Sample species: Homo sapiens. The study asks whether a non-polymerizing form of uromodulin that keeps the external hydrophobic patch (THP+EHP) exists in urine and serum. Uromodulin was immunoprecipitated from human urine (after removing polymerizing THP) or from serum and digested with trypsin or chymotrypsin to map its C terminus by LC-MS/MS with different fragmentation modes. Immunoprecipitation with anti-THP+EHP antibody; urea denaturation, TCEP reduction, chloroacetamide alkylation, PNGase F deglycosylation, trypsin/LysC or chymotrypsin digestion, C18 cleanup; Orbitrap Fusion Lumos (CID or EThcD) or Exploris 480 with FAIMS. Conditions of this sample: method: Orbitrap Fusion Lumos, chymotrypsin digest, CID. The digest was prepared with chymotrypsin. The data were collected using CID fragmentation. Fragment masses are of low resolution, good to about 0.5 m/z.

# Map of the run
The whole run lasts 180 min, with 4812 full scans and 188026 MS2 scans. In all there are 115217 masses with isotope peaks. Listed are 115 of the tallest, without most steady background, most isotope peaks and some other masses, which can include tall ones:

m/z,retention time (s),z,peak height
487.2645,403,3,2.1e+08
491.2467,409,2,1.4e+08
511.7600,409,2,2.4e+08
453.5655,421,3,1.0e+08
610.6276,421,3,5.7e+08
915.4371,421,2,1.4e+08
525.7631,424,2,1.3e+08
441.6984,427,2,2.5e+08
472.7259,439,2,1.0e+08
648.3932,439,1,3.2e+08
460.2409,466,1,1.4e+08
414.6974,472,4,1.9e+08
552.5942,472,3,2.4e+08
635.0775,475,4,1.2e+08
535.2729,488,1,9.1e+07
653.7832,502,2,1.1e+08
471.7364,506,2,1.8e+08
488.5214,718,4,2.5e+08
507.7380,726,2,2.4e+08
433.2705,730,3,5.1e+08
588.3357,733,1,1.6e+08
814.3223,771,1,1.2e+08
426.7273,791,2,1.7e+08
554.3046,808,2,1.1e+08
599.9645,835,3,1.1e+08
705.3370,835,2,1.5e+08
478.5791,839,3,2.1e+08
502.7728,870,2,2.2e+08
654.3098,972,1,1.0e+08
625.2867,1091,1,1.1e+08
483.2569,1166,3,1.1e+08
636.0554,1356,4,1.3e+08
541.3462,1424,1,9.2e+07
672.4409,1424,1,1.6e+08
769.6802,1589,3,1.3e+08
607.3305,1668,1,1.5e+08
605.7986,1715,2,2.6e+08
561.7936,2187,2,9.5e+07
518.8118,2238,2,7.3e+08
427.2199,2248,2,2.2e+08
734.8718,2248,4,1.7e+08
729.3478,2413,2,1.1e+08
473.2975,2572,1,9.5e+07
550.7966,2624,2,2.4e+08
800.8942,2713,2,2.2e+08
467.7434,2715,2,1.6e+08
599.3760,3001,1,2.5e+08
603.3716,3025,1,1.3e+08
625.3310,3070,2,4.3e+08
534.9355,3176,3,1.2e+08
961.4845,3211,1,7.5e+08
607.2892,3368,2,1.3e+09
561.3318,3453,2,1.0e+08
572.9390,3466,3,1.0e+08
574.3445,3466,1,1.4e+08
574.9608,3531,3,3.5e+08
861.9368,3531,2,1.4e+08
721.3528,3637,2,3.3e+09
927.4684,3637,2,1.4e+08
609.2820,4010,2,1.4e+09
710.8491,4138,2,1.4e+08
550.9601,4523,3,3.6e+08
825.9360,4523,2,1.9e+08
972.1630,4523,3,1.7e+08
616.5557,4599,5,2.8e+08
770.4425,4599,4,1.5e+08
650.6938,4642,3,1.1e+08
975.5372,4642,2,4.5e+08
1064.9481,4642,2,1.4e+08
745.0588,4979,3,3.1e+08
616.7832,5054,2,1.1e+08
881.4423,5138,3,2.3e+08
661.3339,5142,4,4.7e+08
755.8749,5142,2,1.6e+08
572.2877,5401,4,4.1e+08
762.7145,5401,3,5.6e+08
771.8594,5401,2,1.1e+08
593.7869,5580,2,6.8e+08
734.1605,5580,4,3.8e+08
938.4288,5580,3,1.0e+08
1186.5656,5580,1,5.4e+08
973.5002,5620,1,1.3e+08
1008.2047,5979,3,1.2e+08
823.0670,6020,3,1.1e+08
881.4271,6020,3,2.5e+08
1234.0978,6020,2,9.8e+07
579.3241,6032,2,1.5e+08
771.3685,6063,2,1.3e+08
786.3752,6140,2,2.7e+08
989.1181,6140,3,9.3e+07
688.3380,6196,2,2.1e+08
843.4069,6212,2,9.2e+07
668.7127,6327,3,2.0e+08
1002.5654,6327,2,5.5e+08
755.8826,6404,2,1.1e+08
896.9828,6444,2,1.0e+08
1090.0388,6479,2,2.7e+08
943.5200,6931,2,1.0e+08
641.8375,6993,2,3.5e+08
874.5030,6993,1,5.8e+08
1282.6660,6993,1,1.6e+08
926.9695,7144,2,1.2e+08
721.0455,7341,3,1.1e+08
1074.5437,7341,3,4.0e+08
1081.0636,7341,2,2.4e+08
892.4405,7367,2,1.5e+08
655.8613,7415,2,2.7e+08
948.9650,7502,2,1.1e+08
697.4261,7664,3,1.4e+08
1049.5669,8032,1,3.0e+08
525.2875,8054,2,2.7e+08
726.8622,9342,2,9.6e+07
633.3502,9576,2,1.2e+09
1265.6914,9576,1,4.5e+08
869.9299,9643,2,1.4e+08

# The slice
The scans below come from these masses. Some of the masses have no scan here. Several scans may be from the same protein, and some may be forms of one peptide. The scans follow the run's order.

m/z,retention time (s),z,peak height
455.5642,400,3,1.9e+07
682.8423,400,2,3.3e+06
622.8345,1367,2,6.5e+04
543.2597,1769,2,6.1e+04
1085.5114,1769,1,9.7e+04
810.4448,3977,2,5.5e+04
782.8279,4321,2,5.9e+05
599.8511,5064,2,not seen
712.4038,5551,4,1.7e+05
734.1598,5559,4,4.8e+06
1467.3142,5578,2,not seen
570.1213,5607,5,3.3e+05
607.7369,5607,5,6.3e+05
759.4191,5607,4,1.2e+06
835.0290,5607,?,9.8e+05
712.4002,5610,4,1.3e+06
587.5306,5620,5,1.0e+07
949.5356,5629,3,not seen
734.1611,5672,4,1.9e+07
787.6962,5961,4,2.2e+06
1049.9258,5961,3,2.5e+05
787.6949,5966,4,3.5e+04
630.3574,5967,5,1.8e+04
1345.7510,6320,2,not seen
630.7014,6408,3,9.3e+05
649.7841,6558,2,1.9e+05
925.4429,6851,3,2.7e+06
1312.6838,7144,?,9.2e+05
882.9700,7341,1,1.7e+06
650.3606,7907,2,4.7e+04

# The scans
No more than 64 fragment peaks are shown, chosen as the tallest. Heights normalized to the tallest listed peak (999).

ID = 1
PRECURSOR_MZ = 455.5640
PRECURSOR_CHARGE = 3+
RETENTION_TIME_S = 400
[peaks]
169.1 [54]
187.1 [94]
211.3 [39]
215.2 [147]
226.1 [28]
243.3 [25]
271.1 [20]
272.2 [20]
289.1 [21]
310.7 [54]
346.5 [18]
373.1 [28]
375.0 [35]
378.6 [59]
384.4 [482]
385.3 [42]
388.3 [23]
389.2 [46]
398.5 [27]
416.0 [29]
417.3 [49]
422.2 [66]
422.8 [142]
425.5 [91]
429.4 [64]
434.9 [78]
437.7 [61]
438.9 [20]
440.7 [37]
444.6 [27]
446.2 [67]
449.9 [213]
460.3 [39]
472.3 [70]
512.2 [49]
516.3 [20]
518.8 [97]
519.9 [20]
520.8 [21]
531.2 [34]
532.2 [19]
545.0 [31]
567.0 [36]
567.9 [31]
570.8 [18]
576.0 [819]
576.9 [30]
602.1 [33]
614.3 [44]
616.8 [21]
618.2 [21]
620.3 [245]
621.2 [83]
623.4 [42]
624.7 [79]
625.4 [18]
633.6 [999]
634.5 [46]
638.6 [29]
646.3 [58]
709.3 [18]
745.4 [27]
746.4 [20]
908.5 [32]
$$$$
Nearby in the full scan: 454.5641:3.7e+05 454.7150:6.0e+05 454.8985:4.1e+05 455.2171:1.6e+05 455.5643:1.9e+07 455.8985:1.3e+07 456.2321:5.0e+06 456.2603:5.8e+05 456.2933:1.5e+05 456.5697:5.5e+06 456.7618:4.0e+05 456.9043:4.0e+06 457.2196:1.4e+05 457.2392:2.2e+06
Ions assigned:
| m/z | ion |
|---|---|
| 389.2 | y3 +RIT |
| 460.3 | y4 +A |
| 620.3 | y5 +C[Carbamidomethyl] |
| 310.7 | y5^2 |
| 908.5 | y7 +C[Carbamidomethyl]K |
| 518.8 | y8^2 +K |
| 576.0 | y9^2 +N |
| 384.4 | y9^3 |
| 633.6 | y10^2 +D |
| 422.8 | y10^3 |
| 745.4 | b6 |
| 623.4 | b10^2 |
| 187.1 | a2 |
| 215.2 | b2 or y2-18 |
| 449.9 | prec-18^3 |
| 621.2 | y5 iso1 |
Ranking: {"VDNKC[Carbamidomethyl]KC[Carbamidomethyl]ARIT": 0.99}

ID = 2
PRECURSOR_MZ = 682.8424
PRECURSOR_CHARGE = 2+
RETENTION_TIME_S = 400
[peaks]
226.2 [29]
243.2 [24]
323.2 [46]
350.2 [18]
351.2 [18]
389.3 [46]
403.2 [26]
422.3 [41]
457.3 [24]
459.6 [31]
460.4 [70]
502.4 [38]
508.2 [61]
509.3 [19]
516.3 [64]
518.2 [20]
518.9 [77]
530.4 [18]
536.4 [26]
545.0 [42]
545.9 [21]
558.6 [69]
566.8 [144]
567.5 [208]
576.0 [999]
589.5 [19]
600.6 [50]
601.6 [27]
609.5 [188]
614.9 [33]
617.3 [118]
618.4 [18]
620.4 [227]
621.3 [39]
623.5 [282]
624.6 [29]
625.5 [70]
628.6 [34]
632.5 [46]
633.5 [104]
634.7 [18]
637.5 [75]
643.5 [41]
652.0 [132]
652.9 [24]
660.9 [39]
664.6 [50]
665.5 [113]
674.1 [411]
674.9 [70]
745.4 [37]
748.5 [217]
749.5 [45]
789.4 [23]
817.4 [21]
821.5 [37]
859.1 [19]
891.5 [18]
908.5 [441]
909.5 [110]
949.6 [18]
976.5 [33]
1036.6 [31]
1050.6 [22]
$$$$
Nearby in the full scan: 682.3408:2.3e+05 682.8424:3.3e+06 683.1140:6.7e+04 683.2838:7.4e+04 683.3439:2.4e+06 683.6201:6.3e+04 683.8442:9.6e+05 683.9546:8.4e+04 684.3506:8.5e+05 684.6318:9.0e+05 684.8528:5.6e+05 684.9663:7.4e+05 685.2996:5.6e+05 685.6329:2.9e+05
Same neutral mass as scan 1, in a different charge state and at about the same time. Recurring here: that scan's b10^2, y3, y4, y5, y7, y8^2, y9^2 and y10^2.
Ions assigned:
| m/z | ion |
|---|---|
| 389.3 | y3 +RIT |
| 460.4 | y4 +A |
| 620.4 | y5 +C[Carbamidomethyl] |
| 748.5 | y6 +K |
| 908.5 | y7 +C[Carbamidomethyl] |
| 1036.6 | y8 +K |
| 518.9 | y8^2 |
| 576.0 | y9^2 +N |
| 633.5 | y10^2 +D |
| 457.3 | b4 |
| 617.3 | b5 +C[Carbamidomethyl] |
| 745.4 | b6 +K |
| 976.5 | b8 +C[Carbamidomethyl]A |
| 623.5 | b10^2 +RI |
| 566.8 | b9^2 or y9-18^2 |
| 674.1 | prec-18^2 |
| 618.4 | b5 iso1 |
| 621.3 | y5 iso1 |
| 749.5 | y6 iso1 |
| 909.5 | y7 iso1 |
Ranking: {"VDNKC[Carbamidomethyl]KC[Carbamidomethyl]ARIT": 0.99}

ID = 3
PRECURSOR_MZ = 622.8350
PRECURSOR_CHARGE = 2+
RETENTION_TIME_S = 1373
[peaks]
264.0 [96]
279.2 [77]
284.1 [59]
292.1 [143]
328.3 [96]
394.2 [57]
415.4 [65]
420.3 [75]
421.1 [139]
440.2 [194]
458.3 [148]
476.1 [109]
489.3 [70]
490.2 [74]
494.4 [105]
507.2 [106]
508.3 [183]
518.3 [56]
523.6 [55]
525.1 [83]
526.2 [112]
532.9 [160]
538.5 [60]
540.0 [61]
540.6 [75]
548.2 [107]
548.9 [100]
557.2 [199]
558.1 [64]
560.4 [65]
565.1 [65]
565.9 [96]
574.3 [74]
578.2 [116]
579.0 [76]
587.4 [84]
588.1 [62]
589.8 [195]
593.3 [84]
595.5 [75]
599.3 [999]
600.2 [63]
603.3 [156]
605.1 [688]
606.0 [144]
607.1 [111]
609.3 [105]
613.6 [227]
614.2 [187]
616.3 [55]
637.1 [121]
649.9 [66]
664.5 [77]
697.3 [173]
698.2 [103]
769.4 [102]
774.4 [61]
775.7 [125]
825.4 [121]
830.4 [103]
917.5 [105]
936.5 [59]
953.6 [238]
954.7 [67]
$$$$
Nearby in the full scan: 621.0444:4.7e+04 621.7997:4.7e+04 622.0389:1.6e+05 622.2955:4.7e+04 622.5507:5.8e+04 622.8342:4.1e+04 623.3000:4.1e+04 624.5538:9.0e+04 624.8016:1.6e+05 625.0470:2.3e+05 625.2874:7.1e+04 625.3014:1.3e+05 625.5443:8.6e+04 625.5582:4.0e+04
Ions assigned:
| m/z | ion |
|---|---|
| 328.3 | y3 +PVL |
| 415.4 | y4 +S |
| 697.3 | y7 +PGQ |
| 825.4 | y8 +K |
| 953.6 | y9 +Q |
| 292.1 | b2 +YQ |
| 420.3 | b3 +Q |
| 548.2 | b4 +K |
| 830.4 | b7 +PGQ |
| 917.5 | b8 +S |
| 526.2 | y5-17 |
| 936.5 | y9-17 |
| 264.0 | a2 |
| 698.2 | y7 iso1 |
| 954.7 | y9 iso1 |
Ranking: {"YQQKPGQSPVL": 0.99}

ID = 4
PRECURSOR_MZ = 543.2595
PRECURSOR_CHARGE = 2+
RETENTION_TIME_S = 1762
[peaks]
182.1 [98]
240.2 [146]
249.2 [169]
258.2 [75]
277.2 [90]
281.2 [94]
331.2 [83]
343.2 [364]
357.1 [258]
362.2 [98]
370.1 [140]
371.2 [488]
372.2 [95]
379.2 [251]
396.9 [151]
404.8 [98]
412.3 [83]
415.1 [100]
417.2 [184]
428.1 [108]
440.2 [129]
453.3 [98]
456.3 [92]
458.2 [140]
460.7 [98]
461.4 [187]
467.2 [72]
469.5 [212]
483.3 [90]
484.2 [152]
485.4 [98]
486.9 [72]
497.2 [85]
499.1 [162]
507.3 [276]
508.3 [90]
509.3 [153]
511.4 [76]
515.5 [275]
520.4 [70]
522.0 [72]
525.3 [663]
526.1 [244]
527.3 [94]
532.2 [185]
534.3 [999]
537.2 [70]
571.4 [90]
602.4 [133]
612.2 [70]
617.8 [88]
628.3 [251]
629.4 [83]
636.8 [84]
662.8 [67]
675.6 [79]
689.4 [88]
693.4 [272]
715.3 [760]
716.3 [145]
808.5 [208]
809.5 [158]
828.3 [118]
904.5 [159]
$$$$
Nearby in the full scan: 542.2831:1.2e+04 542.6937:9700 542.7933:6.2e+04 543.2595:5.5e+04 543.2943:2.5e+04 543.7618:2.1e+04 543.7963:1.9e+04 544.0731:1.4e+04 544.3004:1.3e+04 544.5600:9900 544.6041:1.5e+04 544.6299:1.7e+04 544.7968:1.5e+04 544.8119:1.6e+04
Ions assigned:
| m/z | ion |
|---|---|
| 182.1 | y1 +Y |
| 370.1 | y3 +ST |
| 484.2 | y5 +GG |
| 571.4 | y6 +S |
| 628.3 | y7 +G |
| 715.3 | y8 +S |
| 828.3 | y9 +I |
| 258.2 | b3 +VSA |
| 371.2 | b4 +I |
| 458.2 | b5 +S |
| 602.4 | b7 +GS |
| 904.5 | b11 |
| 467.2 | y5-17 |
| 240.2 | b3-18 |
| 440.2 | b5-18 |
| 497.2 | b6-18 |
| 343.2 | a4 |
| 534.3 | prec-18^2 |
| 372.2 | b4 iso1 |
| 629.4 | y7 iso1 |
Ranking: {"VSAISGSGGSTY": 0.99}

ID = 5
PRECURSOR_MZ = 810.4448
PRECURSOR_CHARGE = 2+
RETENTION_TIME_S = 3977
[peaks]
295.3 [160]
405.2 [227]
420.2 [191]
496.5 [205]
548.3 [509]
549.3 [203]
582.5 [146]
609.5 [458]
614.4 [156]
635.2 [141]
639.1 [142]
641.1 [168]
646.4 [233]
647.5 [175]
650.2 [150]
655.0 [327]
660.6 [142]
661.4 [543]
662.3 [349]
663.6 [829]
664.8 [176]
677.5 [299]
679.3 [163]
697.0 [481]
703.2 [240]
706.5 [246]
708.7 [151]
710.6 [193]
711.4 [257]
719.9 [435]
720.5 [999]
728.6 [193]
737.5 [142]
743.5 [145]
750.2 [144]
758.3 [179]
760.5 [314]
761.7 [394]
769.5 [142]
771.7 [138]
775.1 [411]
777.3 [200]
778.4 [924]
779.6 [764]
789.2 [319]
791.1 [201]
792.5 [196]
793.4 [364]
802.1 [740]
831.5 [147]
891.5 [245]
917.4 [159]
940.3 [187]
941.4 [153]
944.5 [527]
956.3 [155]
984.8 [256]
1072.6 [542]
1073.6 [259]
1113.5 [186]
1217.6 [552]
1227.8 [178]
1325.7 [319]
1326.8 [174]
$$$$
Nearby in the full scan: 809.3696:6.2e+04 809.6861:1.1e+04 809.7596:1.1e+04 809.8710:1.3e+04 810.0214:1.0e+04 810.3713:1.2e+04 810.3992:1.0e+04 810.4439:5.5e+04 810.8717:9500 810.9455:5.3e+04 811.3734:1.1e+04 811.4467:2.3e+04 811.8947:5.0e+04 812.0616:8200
Compared with scan 3, this peptide measures about 375.22 Da heavier. Shared peaks include scan 3's b3, b4 and b8. Moved by the same mass: that scan's y7 to 1072.6 (y10 here).
Ions assigned:
| m/z | ion |
|---|---|
| 295.3 | y2 +IY |
| 1072.6 | y10 |
| 420.2 | b3 +YQQ |
| 548.3 | b4 +K |
| 917.4 | b8 |
| 1113.5 | b10 +PV |
| 1325.7 | b12 +LV |
| 663.6 | b12^2 |
| 719.9 | b13^2 or y13-18^2 |
| 549.3 | b4 iso1 |
| 1073.6 | y10 iso1 |
| 1326.8 | b12 iso1 |
Ranking: {"YQQKPGQSPVLVIY": 0.95}

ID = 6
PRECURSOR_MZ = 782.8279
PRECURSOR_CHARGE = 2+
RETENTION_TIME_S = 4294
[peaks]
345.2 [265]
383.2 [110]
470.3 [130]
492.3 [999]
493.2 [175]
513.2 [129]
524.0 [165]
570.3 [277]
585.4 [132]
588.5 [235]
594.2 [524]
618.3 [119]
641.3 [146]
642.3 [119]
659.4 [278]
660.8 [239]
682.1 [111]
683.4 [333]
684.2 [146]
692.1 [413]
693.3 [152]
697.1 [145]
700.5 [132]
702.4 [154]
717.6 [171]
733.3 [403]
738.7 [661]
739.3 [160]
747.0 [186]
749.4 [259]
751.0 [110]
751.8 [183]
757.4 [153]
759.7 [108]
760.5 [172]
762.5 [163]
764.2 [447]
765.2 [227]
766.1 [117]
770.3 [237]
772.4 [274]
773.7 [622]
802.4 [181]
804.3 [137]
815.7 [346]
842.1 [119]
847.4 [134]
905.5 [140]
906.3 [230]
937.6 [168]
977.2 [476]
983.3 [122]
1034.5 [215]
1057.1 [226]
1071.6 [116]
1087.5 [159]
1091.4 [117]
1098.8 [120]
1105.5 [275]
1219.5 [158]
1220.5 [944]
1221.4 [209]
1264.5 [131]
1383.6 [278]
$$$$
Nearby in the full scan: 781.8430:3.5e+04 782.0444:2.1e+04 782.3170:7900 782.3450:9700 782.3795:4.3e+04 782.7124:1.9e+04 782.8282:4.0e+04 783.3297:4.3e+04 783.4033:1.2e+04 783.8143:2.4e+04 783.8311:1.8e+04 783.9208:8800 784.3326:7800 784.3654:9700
Ions assigned:
| m/z | ion |
|---|---|
| 345.2 | y2 +YY |
| 906.3 | y7 |
| 977.2 | y8 +A |
| 588.5 | b6 |
| 659.4 | b7 +A |
| 905.5 | b9 +MD |
| 1034.5 | b10 +E |
| 1220.5 | b12 +AD |
| 1383.6 | b13 +Y |
| 513.2 | y4-18 |
| 570.3 | b6-18 |
| 641.3 | b7-18 |
| 772.4 | b8-18 |
| 1087.5 | b11-18 |
| 1105.5 | y9 or b11 |
| 773.7 | prec-18^2 |
| 1221.4 | b12 iso1 |
Ranking: {"TISGTQAMDEADYY": 0.99}

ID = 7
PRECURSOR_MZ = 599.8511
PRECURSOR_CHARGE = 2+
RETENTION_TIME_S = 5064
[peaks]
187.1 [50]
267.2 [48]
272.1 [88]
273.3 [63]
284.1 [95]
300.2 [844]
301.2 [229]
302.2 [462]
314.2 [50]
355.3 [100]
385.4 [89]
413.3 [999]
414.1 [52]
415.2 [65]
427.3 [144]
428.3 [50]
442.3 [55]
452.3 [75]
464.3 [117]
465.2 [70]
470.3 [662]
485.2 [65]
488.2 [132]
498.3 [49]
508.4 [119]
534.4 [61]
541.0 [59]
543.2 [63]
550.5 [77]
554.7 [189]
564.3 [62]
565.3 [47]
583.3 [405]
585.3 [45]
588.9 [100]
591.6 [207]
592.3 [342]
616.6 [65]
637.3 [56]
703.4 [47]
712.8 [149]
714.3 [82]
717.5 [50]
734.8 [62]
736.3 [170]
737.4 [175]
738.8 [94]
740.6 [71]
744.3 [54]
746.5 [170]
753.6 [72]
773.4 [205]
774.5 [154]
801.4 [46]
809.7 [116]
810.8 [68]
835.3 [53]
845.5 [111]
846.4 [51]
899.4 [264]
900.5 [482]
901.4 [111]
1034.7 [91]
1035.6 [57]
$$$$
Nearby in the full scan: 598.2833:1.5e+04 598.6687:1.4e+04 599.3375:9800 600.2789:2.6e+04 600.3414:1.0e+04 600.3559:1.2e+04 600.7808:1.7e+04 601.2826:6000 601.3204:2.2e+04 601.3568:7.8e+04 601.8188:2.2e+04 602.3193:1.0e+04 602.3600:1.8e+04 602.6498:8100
Ions assigned: no ion series assigned
Ranking: unassigned

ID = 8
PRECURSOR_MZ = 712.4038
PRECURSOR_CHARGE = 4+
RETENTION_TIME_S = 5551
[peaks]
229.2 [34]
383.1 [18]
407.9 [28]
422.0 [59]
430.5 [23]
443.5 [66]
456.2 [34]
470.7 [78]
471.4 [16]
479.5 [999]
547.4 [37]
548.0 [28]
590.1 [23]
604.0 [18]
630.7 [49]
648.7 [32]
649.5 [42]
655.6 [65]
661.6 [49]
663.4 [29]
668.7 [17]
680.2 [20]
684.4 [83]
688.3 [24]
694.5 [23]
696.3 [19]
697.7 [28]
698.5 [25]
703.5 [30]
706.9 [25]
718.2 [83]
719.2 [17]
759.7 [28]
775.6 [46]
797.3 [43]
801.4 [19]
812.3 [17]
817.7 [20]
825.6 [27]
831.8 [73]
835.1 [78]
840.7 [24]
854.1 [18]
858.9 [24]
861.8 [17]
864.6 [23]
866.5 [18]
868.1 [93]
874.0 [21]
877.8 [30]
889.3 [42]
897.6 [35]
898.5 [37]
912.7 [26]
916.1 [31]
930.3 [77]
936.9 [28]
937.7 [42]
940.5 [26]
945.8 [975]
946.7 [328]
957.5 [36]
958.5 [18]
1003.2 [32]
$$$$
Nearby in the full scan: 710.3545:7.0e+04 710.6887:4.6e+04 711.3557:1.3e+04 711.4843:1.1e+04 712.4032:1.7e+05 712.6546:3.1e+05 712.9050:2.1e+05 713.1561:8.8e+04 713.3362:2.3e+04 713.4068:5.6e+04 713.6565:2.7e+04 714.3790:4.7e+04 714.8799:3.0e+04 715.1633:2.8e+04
Ions assigned:
| m/z | ion |
|---|---|
| 229.2 | y2 +PL |
| 937.7 | y8 |
| 718.2 | y12^2 |
| 775.6 | y13^2 +D |
| 945.8 | y16^2 +PNE |
| 1003.2 | y17^2 +D |
| 957.5 | b8 |
| 479.5 | b8^2 |
| 940.5 | b8-17 |
| 958.5 | b8 iso1 |
Ranking: {"RIIRSSEDPNEDIVERNIRIIVPL": 0.99}

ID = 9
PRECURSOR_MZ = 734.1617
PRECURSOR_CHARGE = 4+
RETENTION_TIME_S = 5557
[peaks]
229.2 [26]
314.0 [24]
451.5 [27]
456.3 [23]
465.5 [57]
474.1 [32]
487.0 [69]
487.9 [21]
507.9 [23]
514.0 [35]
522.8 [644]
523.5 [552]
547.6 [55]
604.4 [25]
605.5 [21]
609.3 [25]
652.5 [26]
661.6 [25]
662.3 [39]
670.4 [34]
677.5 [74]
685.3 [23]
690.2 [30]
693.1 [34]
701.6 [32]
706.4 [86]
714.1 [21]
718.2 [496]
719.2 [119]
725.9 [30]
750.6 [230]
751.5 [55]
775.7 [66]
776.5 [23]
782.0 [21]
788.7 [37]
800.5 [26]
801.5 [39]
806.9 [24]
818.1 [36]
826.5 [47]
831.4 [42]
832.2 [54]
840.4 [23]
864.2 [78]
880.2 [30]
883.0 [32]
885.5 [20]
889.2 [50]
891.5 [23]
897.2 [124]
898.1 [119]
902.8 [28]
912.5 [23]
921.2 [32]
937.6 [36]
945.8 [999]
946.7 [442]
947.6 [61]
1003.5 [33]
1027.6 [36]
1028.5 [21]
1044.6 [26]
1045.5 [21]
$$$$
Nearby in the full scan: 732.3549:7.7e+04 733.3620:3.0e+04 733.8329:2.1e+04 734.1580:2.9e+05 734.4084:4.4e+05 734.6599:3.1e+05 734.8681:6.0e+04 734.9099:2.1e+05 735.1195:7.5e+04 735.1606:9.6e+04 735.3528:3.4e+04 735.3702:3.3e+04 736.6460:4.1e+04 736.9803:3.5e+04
Compared with scan 8, this peptide measures about 87.03 Da heavier. The peaks in common include that scan's y2, y8, y12^2 and y16^2. Shifted by that mass, divided by the ion's charge: that scan's b8 to 1044.6 (b9 here), b8^2 to 522.8 (b9^2 here).
Ions assigned:
| m/z | ion |
|---|---|
| 229.2 | y2 +PL |
| 937.6 | y8 |
| 718.2 | y12^2 |
| 897.2 | y15^2 +NED |
| 945.8 | y16^2 +P |
| 800.5 | b7 |
| 1044.6 | b9 +ED |
| 522.8 | b9^2 |
| 750.6 | b13^2 |
| 806.9 | b14^2 +I |
| 1027.6 | b9-17 |
| 706.4 | y18-18^3 or y18-17^3 |
| 1028.5 | b9-17 iso1 |
| 1045.5 | b9 iso1 |
Ranking: {"SRIIRSSEDPNEDIVERNIRIIVPL": 0.99}

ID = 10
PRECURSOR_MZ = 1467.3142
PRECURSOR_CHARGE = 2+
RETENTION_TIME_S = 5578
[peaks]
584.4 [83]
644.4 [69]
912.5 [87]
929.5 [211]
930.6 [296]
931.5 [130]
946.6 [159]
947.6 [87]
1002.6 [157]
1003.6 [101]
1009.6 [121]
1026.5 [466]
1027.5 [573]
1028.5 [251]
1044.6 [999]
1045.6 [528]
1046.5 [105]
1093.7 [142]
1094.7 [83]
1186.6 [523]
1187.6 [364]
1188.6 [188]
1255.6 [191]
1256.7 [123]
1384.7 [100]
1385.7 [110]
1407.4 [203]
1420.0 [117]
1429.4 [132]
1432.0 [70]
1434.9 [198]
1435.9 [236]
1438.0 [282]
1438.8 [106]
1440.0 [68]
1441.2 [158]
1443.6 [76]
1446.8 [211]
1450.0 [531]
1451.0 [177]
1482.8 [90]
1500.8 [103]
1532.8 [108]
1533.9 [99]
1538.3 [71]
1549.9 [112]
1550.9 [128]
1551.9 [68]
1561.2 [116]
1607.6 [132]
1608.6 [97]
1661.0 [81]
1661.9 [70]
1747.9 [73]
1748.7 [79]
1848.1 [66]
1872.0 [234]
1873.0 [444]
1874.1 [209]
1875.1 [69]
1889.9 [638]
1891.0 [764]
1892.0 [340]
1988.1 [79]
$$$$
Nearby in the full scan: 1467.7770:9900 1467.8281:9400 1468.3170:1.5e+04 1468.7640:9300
Ions assigned:
| m/z | ion |
|---|---|
| 1093.7 | y9 |
| 1434.9 | y12 +IVE |
| 1549.9 | y13 +D |
| 1889.9 | y16 +PNE |
| 929.5 | b8 |
| 1044.6 | b9 +D |
| 1255.6 | b11 +PN |
| 1384.7 | b12 +E |
| 1532.8 | y13-17 |
| 1661.0 | y14-18 |
| 1872.0 | y16-18 |
| 1873.0 | y16-17 |
| 1988.1 | y17-17 |
| 912.5 | b8-17 |
| 1026.5 | b9-18 |
| 1027.5 | b9-17 |
| 1482.8 | b13-17 |
| 1028.5 | b9-17 iso1 |
| 1045.6 | b9 iso1 |
| 1094.7 | y9 iso1 |
| 1256.7 | b11 iso1 |
| 1533.9 | y13-17 iso1 |
| 1550.9 | y13 iso1 |
| 1874.1 | y16-17 iso1 |
| 1891.0 | y16 iso1 |
Ranking: {"SRIIRSSEDPNEDIVERNIRIIVPL": 0.90}

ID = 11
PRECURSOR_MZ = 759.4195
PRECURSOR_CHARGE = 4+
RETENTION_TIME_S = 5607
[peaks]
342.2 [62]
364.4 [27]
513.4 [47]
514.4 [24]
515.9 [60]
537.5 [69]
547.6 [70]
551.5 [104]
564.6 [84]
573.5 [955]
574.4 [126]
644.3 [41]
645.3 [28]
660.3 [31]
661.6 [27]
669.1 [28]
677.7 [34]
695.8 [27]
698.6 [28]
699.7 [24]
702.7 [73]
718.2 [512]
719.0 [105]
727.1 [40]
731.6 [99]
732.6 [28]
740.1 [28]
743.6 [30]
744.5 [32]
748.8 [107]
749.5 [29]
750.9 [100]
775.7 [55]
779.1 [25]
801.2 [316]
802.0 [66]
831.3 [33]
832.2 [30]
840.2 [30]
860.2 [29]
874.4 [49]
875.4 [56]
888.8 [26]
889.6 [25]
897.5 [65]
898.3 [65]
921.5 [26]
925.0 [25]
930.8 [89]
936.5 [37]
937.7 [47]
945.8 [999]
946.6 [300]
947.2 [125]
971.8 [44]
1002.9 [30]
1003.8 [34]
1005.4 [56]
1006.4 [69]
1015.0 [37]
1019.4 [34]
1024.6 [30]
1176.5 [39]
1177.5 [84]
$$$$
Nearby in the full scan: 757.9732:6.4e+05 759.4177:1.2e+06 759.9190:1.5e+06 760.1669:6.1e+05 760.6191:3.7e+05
Relative to scan 9, this peptide measures about 101.03 Da heavier. Shared peaks include that scan's y8, y12^2 and y16^2. Shifted by that mass, divided by the ion's charge: scan 9's b9^2 to 573.5 (b10^2 here), b13^2 to 801.2 (b14^2 here).
Ions assigned:
| m/z | ion |
|---|---|
| 937.7 | y8 |
| 718.2 | y12^2 |
| 840.2 | y14^2 +ED |
| 945.8 | y16^2 +PN |
| 573.5 | b10^2 |
| 801.2 | b14^2 |
| 564.6 | b10-18^2 |
Ranking: {"TSRIIRSSEDPNEDIVERNIRIIVPL": 0.90}

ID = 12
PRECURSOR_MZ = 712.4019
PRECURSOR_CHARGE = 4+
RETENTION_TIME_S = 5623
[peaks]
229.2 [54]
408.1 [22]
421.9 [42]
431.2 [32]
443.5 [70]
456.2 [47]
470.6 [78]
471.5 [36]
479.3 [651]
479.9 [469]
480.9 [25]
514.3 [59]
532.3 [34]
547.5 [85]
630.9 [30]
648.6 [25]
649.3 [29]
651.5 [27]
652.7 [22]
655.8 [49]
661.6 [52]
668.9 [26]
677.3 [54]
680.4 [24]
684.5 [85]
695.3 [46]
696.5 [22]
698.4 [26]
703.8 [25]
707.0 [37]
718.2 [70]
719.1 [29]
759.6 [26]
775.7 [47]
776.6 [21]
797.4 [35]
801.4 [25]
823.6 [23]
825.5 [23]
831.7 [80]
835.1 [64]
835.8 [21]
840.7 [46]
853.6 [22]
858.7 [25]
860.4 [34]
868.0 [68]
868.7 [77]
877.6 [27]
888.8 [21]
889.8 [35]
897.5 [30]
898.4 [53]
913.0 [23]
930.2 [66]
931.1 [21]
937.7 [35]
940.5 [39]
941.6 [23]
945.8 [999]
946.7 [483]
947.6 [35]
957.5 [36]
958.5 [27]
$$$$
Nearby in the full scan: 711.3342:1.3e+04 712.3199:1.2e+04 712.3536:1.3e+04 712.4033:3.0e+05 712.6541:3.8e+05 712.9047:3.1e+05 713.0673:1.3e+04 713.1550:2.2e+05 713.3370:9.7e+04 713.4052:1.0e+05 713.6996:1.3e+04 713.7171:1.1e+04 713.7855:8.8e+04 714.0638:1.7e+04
Same precursor as scan 8. The peaks in common include that scan's b8, y2, y8 and y16^2.
Ions assigned:
| m/z | ion |
|---|---|
| 229.2 | y2 +PL |
| 823.6 | y7 |
| 937.7 | y8 +N |
| 547.5 | y9^2 +R |
| 945.8 | y16^2 |
| 957.5 | b8 |
| 479.3 | b8^2 or y12^3 |
| 958.5 | b8 iso1 |
Ranking: {"RIIRSSEDPNEDIVERNIRIIVPL": 0.99}

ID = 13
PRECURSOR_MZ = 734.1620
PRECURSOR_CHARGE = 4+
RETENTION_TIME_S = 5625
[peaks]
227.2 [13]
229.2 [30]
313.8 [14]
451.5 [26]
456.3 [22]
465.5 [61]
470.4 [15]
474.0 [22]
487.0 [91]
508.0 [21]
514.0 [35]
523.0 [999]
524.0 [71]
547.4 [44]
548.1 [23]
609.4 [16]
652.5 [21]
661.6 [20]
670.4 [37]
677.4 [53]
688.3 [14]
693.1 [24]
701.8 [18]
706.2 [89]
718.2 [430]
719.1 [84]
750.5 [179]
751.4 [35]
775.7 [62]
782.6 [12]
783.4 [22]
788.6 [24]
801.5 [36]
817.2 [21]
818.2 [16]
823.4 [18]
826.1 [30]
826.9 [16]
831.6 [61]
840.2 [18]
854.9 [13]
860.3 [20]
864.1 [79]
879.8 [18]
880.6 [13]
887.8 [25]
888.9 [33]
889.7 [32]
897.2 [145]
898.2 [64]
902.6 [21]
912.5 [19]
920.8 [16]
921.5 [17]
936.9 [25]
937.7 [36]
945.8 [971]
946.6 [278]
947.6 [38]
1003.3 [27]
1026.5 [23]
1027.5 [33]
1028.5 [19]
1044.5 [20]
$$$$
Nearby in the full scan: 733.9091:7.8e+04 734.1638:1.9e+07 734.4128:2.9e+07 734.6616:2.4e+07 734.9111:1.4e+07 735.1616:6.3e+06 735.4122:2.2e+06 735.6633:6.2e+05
The same precursor as scan 9. Recurring here: that scan's b9, b9^2, b13^2, y2, y8, y12^2, y15^2 and y16^2.
Ions assigned:
| m/z | ion |
|---|---|
| 229.2 | y2 +PL |
| 937.7 | y8 |
| 547.4 | y9^2 +R |
| 718.2 | y12^2 +IVE |
| 775.7 | y13^2 +D |
| 897.2 | y15^2 +NE |
| 945.8 | y16^2 +P |
| 1003.3 | y17^2 +D |
| 1044.5 | b9 |
| 523.0 | b9^2 |
| 693.1 | b12^2 +PNE |
| 750.5 | b13^2 +D |
| 706.2 | y18-18^3 |
| 783.4 | b7-17 |
| 1026.5 | b9-18 |
| 1027.5 | b9-17 |
| 1028.5 | b9-17 iso1 |
Ranking: {"SRIIRSSEDPNEDIVERNIRIIVPL": 0.99}

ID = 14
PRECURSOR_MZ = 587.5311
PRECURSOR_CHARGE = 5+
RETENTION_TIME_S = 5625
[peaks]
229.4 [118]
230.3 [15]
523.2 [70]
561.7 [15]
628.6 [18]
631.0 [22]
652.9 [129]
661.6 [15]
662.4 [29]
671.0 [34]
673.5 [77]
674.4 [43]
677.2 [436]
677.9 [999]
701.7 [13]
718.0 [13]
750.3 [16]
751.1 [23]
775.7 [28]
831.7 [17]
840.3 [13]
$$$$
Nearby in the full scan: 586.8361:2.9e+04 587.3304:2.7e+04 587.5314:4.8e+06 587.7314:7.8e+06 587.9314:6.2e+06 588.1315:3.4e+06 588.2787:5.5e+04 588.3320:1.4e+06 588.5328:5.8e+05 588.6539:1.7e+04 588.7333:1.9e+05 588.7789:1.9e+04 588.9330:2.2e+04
The same neutral mass as scan 13, in a different charge state and at about the same time. The peaks in common include that scan's b9^2, y2 and y13^2.
Ions assigned:
| m/z | ion |
|---|---|
| 229.4 | y2 +PL |
| 775.7 | y13^2 |
| 631.0 | y16^3 +PNE |
| 523.2 | b9^2 |
Ranking: {"SRIIRSSEDPNEDIVERNIRIIVPL": 0.90}

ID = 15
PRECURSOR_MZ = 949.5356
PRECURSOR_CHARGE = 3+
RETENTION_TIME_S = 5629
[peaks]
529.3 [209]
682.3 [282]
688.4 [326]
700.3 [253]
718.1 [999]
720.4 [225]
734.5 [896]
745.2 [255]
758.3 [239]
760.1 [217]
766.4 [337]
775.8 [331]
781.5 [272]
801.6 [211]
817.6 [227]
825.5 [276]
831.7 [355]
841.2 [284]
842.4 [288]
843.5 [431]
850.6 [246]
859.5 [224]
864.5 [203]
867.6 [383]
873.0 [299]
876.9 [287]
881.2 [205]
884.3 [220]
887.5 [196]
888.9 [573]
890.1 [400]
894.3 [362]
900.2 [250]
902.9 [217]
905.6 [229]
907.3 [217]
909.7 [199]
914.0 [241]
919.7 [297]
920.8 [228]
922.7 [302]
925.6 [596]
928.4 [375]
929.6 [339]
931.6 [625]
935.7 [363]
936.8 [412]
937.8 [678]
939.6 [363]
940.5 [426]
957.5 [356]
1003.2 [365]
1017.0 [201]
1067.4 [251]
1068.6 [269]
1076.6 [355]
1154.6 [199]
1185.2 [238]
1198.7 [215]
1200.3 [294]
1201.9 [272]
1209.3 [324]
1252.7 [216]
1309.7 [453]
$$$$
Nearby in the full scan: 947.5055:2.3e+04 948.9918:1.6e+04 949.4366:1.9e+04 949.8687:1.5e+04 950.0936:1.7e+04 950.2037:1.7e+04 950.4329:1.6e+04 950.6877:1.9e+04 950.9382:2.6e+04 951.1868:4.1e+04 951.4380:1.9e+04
The same neutral mass as scan 8, in a different charge state. Recurring here: scan 8's b8, y8, y12^2, y13^2 and y17^2.
Ions assigned:
| m/z | ion |
|---|---|
| 937.8 | y8 |
| 718.1 | y12^2 |
| 775.8 | y13^2 +D |
| 1003.2 | y17^2 |
| 1154.6 | y20^2 +SSE |
| 842.4 | b7 |
| 957.5 | b8 +D |
| 1309.7 | b22^2 |
| 919.7 | y8-18 |
| 825.5 | b7-17 |
Ranking: {"RIIRSSEDPNEDIVERNIRIIVPL": 0.90}

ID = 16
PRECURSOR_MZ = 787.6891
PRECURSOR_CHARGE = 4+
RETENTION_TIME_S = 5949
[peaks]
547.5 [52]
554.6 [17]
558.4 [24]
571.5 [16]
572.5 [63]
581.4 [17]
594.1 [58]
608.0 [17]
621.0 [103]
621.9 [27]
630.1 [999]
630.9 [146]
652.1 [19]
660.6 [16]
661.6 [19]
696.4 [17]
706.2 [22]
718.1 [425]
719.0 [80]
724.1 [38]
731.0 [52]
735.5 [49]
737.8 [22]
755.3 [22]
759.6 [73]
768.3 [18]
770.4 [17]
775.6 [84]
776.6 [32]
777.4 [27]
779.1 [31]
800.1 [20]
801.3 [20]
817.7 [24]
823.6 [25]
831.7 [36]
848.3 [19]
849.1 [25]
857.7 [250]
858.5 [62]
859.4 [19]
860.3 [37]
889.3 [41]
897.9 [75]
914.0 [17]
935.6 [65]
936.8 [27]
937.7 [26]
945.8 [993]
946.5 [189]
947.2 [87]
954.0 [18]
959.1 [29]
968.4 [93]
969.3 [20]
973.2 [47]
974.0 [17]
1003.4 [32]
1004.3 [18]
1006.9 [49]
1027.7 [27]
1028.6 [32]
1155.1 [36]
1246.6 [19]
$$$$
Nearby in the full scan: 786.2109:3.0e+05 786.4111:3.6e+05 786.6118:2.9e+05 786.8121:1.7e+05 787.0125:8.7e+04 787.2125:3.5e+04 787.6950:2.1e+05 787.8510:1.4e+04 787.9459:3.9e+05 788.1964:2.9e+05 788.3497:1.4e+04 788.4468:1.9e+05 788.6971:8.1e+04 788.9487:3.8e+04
Against scan 11, the neutral mass is about 113.08 Da heavier. The peaks in common include that scan's y12^2 and y16^2. Moved by the same mass, divided by the ion's charge: scan 11's b10^2 to 630.1 (b11^2 here), b14^2 to 857.7 (b15^2 here).
Ions assigned:
| m/z | ion |
|---|---|
| 718.1 | y12^2 |
| 775.6 | y13^2 +D |
| 945.8 | y16^2 +PNE |
| 630.1 | b11^2 |
| 857.7 | b15^2 |
| 621.0 | b11-18^2 |
Ranking: {"ITSRIIRSSEDPNEDIVERNIRIIVPL": 0.90}

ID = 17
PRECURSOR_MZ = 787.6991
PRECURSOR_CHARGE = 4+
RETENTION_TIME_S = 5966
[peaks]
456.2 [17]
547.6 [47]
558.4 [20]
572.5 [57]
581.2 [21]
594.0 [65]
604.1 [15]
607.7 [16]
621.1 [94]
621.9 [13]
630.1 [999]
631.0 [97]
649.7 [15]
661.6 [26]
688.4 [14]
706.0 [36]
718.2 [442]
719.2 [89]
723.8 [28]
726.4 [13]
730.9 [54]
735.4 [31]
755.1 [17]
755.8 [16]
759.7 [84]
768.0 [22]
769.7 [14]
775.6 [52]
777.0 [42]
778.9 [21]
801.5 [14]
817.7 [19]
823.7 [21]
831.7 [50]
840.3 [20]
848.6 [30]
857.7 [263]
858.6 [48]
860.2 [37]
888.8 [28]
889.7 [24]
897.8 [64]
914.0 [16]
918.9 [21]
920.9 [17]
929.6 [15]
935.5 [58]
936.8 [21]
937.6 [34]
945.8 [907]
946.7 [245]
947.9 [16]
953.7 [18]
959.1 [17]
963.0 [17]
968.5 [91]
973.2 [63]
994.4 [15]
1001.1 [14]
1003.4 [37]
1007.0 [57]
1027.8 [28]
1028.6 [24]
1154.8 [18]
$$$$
Same precursor as scan 16 and at about the same time. Shared peaks include that scan's b11^2, b15^2, y12^2, y13^2 and y16^2.
Ions assigned:
| m/z | ion |
|---|---|
| 937.6 | y8 |
| 718.2 | y12^2 |
| 775.6 | y13^2 +D |
| 945.8 | y16^2 +PNE |
| 630.1 | b11^2 |
| 857.7 | b15^2 |
| 621.1 | b11-18^2 |
Ranking: {"ITSRIIRSSEDPNEDIVERNIRIIVPL": 0.90}

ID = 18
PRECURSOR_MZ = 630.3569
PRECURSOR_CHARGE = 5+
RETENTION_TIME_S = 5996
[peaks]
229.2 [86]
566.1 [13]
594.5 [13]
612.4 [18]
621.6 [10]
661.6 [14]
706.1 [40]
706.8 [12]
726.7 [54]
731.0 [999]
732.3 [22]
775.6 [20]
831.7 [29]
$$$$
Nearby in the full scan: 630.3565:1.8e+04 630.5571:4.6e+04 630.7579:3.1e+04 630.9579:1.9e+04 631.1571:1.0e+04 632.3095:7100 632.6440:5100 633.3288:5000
Ions assigned:
| m/z | ion |
|---|---|
| 229.2 | y2 +PL |
| 775.6 | y13^2 |
| 706.1 | y18-18^3 |
| 726.7 | b13-18^2 |
Ranking: {"ITSRIIRSSEDPNEDIVERNIRIIVPL": 0.60, "something else": 0.40}

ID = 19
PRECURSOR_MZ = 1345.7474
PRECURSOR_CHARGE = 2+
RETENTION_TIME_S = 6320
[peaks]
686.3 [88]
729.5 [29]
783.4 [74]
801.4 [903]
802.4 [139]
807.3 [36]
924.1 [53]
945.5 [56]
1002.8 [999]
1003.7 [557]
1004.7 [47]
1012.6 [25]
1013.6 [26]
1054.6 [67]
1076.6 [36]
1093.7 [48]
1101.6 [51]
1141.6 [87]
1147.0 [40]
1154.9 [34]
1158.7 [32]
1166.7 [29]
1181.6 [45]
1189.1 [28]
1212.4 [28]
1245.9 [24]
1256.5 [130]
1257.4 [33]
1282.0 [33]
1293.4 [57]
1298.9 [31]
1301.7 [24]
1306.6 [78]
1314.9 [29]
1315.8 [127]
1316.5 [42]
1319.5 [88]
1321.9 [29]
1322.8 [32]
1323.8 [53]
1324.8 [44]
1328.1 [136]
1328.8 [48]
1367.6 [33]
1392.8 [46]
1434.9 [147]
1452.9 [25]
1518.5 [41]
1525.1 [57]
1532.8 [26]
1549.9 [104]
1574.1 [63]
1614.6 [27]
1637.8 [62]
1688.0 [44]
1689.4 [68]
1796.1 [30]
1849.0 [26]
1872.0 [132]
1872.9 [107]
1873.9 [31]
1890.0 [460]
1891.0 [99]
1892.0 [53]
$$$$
Relative to scan 15, this peptide measures about 156.10 Da lighter. The peaks in common include scan 15's y17^2. Moved by the same mass: that scan's b7 to 686.3 (b6 here), b8 to 801.4 (b7 here).
Ions assigned:
| m/z | ion |
|---|---|
| 1093.7 | y9 |
| 1321.9 | y11 +VE |
| 1434.9 | y12 +I |
| 1549.9 | y13 +D |
| 1890.0 | y16 +PNE |
| 945.5 | y16^2 |
| 1002.8 | y17^2 +D |
| 686.3 | b6 |
| 801.4 | b7 +D |
| 1012.6 | b9 +PN |
| 1141.6 | b10 +E |
| 1256.5 | b11 +D |
| 1076.6 | y9-17 |
| 1532.8 | y13-17 |
| 1872.0 | y16-18 |
| 783.4 | b7-18 |
| 802.4 | b7 iso1 |
| 1257.4 | b11 iso1 |
| 1872.9 | y16-18 iso1 |
| 1891.0 | y16 iso1 |
Ranking: {"IIRSSEDPNEDIVERNIRIIVPL": 0.90}

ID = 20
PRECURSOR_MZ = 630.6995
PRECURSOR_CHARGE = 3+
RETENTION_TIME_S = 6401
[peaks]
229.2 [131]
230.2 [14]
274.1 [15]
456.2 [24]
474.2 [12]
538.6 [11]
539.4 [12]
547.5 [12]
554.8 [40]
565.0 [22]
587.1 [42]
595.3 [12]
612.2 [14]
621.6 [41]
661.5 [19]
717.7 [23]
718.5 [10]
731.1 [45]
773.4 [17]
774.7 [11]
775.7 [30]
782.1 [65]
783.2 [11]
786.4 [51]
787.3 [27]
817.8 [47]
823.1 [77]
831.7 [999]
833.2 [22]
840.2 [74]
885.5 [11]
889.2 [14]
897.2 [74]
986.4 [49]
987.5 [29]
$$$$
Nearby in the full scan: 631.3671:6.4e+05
Against scan 13, this peptide measures about 1043.54 Da lighter. Recurring here: scan 13's y2, y13^2 and y15^2.
Ions assigned:
| m/z | ion |
|---|---|
| 229.2 | y2 +PL |
| 775.7 | y13^2 |
| 840.2 | y14^2 +E |
| 897.2 | y15^2 +N |
| 456.2 | b4 |
| 782.1 | b13^2 |
| 831.7 | b14^2 +V |
Ranking: {"PNEDIVERNIRIIVPL": 0.99}

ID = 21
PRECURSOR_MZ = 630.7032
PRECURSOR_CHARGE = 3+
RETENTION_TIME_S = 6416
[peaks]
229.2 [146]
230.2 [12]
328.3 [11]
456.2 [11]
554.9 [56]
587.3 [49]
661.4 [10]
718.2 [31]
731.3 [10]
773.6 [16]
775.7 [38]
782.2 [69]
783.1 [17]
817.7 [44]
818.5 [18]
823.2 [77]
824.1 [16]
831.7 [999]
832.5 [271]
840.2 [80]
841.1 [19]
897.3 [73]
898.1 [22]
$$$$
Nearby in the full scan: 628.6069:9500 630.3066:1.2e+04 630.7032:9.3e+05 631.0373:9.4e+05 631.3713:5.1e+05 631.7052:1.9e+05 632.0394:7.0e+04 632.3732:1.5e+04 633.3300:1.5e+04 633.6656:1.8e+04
Same precursor as scan 20 and at about the same time. Shared peaks include that scan's b13^2, b14^2, y2, y13^2, y14^2 and y15^2.
Ions assigned:
| m/z | ion |
|---|---|
| 229.2 | y2 +PL |
| 718.2 | y12^2 |
| 775.7 | y13^2 +D |
| 840.2 | y14^2 +E |
| 897.3 | y15^2 +N |
| 782.2 | b13^2 |
| 831.7 | b14^2 +V |
| 587.3 | b15^3 +P |
Ranking: {"PNEDIVERNIRIIVPL": 0.90}

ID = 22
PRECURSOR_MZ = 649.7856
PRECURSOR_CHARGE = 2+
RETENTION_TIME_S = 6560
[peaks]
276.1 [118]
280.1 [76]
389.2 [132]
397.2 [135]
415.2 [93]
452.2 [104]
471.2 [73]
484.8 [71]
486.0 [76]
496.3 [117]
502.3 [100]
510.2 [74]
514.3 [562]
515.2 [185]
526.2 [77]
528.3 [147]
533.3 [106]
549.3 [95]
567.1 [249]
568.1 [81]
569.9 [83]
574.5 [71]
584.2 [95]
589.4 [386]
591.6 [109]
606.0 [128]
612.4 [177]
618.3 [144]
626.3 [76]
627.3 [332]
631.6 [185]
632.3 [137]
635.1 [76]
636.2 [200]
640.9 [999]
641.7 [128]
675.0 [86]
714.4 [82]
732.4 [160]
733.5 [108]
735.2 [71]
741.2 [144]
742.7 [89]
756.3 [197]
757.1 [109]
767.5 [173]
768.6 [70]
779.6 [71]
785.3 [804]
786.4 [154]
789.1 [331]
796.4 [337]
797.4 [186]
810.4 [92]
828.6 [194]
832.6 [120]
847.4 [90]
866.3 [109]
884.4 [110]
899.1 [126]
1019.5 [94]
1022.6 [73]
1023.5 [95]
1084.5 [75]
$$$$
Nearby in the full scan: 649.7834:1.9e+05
Ions assigned:
| m/z | ion |
|---|---|
| 280.1 | y3 +GGF |
| 452.2 | y5 +GD |
| 567.1 | y6 +D |
| 1023.5 | y10 |
| 276.1 | b3 +GMS |
| 389.2 | b4 +L |
| 502.3 | b5 +L |
| 732.4 | b7 +ET |
| 847.4 | b8 +D |
| 1019.5 | b10 +GD |
| 714.4 | b7-18 |
| 640.9 | prec-18^2 |
| 568.1 | y6 iso1 |
Ranking: {"GMSLLETDGDGGF": 0.99}

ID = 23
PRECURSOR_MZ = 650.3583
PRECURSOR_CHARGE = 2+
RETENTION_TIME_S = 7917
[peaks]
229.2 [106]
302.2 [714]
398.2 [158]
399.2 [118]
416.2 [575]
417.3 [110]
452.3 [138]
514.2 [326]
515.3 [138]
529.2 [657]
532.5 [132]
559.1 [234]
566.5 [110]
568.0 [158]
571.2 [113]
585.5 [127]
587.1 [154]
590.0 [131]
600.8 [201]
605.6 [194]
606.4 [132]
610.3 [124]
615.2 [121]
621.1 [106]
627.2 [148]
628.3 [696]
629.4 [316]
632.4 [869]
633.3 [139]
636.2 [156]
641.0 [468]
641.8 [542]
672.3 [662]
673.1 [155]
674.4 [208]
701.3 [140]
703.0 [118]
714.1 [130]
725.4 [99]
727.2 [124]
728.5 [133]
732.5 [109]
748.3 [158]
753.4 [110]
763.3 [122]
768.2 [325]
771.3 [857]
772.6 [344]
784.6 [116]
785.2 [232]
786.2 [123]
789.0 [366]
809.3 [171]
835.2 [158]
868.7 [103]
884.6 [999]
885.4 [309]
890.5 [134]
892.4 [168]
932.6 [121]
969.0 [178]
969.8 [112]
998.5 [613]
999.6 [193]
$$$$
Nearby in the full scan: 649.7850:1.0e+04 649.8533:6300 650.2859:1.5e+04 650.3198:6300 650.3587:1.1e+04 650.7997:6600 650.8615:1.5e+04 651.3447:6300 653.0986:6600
Ions assigned:
| m/z | ion |
|---|---|
| 302.2 | y2 +PW |
| 416.2 | y3 +N |
| 529.2 | y4 +L |
| 628.3 | y5 +V |
| 559.1 | b5 |
| 672.3 | b6 +I |
| 771.3 | b7 +V |
| 884.6 | b8 +L |
| 998.5 | b9 +N |
| 398.2 | y3-18 |
| 753.4 | b7-18 |
| 641.0 | prec-18^2 |
| 417.3 | y3 iso1 |
| 629.4 | y5 iso1 |
| 885.4 | b8 iso1 |
| 999.6 | b9 iso1 |
Ranking: {"LYQGPIVLNPW": 0.99}

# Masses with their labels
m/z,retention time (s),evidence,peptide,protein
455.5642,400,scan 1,VDNKC[Carbamidomethyl]KC[Carbamidomethyl]ARIT,JCHAIN
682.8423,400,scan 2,VDNKC[Carbamidomethyl]KC[Carbamidomethyl]ARIT,JCHAIN
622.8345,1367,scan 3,YQQKPGQSPVL,IGLV3-1
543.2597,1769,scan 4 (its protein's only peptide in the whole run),VSAISGSGGSTY,IGHV3-23 (rests on one peptide)
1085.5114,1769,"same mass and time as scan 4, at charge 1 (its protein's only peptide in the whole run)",VSAISGSGGSTY,IGHV3-23 (rests on one peptide)
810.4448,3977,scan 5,YQQKPGQSPVLVIY,IGLV3-1
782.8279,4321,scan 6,TISGTQAMDEADYY,IGLV3-1
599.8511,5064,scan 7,no label,-
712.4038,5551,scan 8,RIIRSSEDPNEDIVERNIRIIVPL,JCHAIN
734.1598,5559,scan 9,SRIIRSSEDPNEDIVERNIRIIVPL,JCHAIN
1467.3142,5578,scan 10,SRIIRSSEDPNEDIVERNIRIIVPL,JCHAIN
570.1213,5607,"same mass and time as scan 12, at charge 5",RIIRSSEDPNEDIVERNIRIIVPL,JCHAIN
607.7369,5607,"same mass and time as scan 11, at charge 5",TSRIIRSSEDPNEDIVERNIRIIVPL,JCHAIN
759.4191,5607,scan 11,TSRIIRSSEDPNEDIVERNIRIIVPL,JCHAIN
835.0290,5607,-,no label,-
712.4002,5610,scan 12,RIIRSSEDPNEDIVERNIRIIVPL,JCHAIN
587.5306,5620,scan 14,SRIIRSSEDPNEDIVERNIRIIVPL,JCHAIN
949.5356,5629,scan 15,RIIRSSEDPNEDIVERNIRIIVPL,JCHAIN
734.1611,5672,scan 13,SRIIRSSEDPNEDIVERNIRIIVPL,JCHAIN
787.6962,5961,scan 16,ITSRIIRSSEDPNEDIVERNIRIIVPL,JCHAIN
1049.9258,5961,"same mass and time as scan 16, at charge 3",ITSRIIRSSEDPNEDIVERNIRIIVPL,JCHAIN
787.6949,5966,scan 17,ITSRIIRSSEDPNEDIVERNIRIIVPL,JCHAIN
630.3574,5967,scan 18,ITSRIIRSSEDPNEDIVERNIRIIVPL (uncertain),"JCHAIN, if the peptide is right"
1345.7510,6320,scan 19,IIRSSEDPNEDIVERNIRIIVPL,JCHAIN
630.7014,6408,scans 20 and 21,PNEDIVERNIRIIVPL,JCHAIN
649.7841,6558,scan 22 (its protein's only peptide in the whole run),GMSLLETDGDGGF,ITGA10 (rests on one peptide)
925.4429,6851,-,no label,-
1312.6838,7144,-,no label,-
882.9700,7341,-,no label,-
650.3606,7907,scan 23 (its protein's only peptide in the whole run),LYQGPIVLNPW,"CSN1S2 of Bos taurus, a contaminant (rests on one peptide)"

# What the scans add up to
- Scans 1, 2, 8, 9, 10, 11, 12, 13, 14, 15, 16, 17, 19, 20 and 21: 7 peptides of Immunoglobulin J chain (JCHAIN, P01591). These scans cover residues 31-66 of its 159 residues. Scan 18 may belong here too.
- Scans 3, 5 and 6: 3 peptides of Immunoglobulin lambda variable 3-1 (IGLV3-1, P01715). These scans cover residues 54-67 and 92-105 of its 115 residues.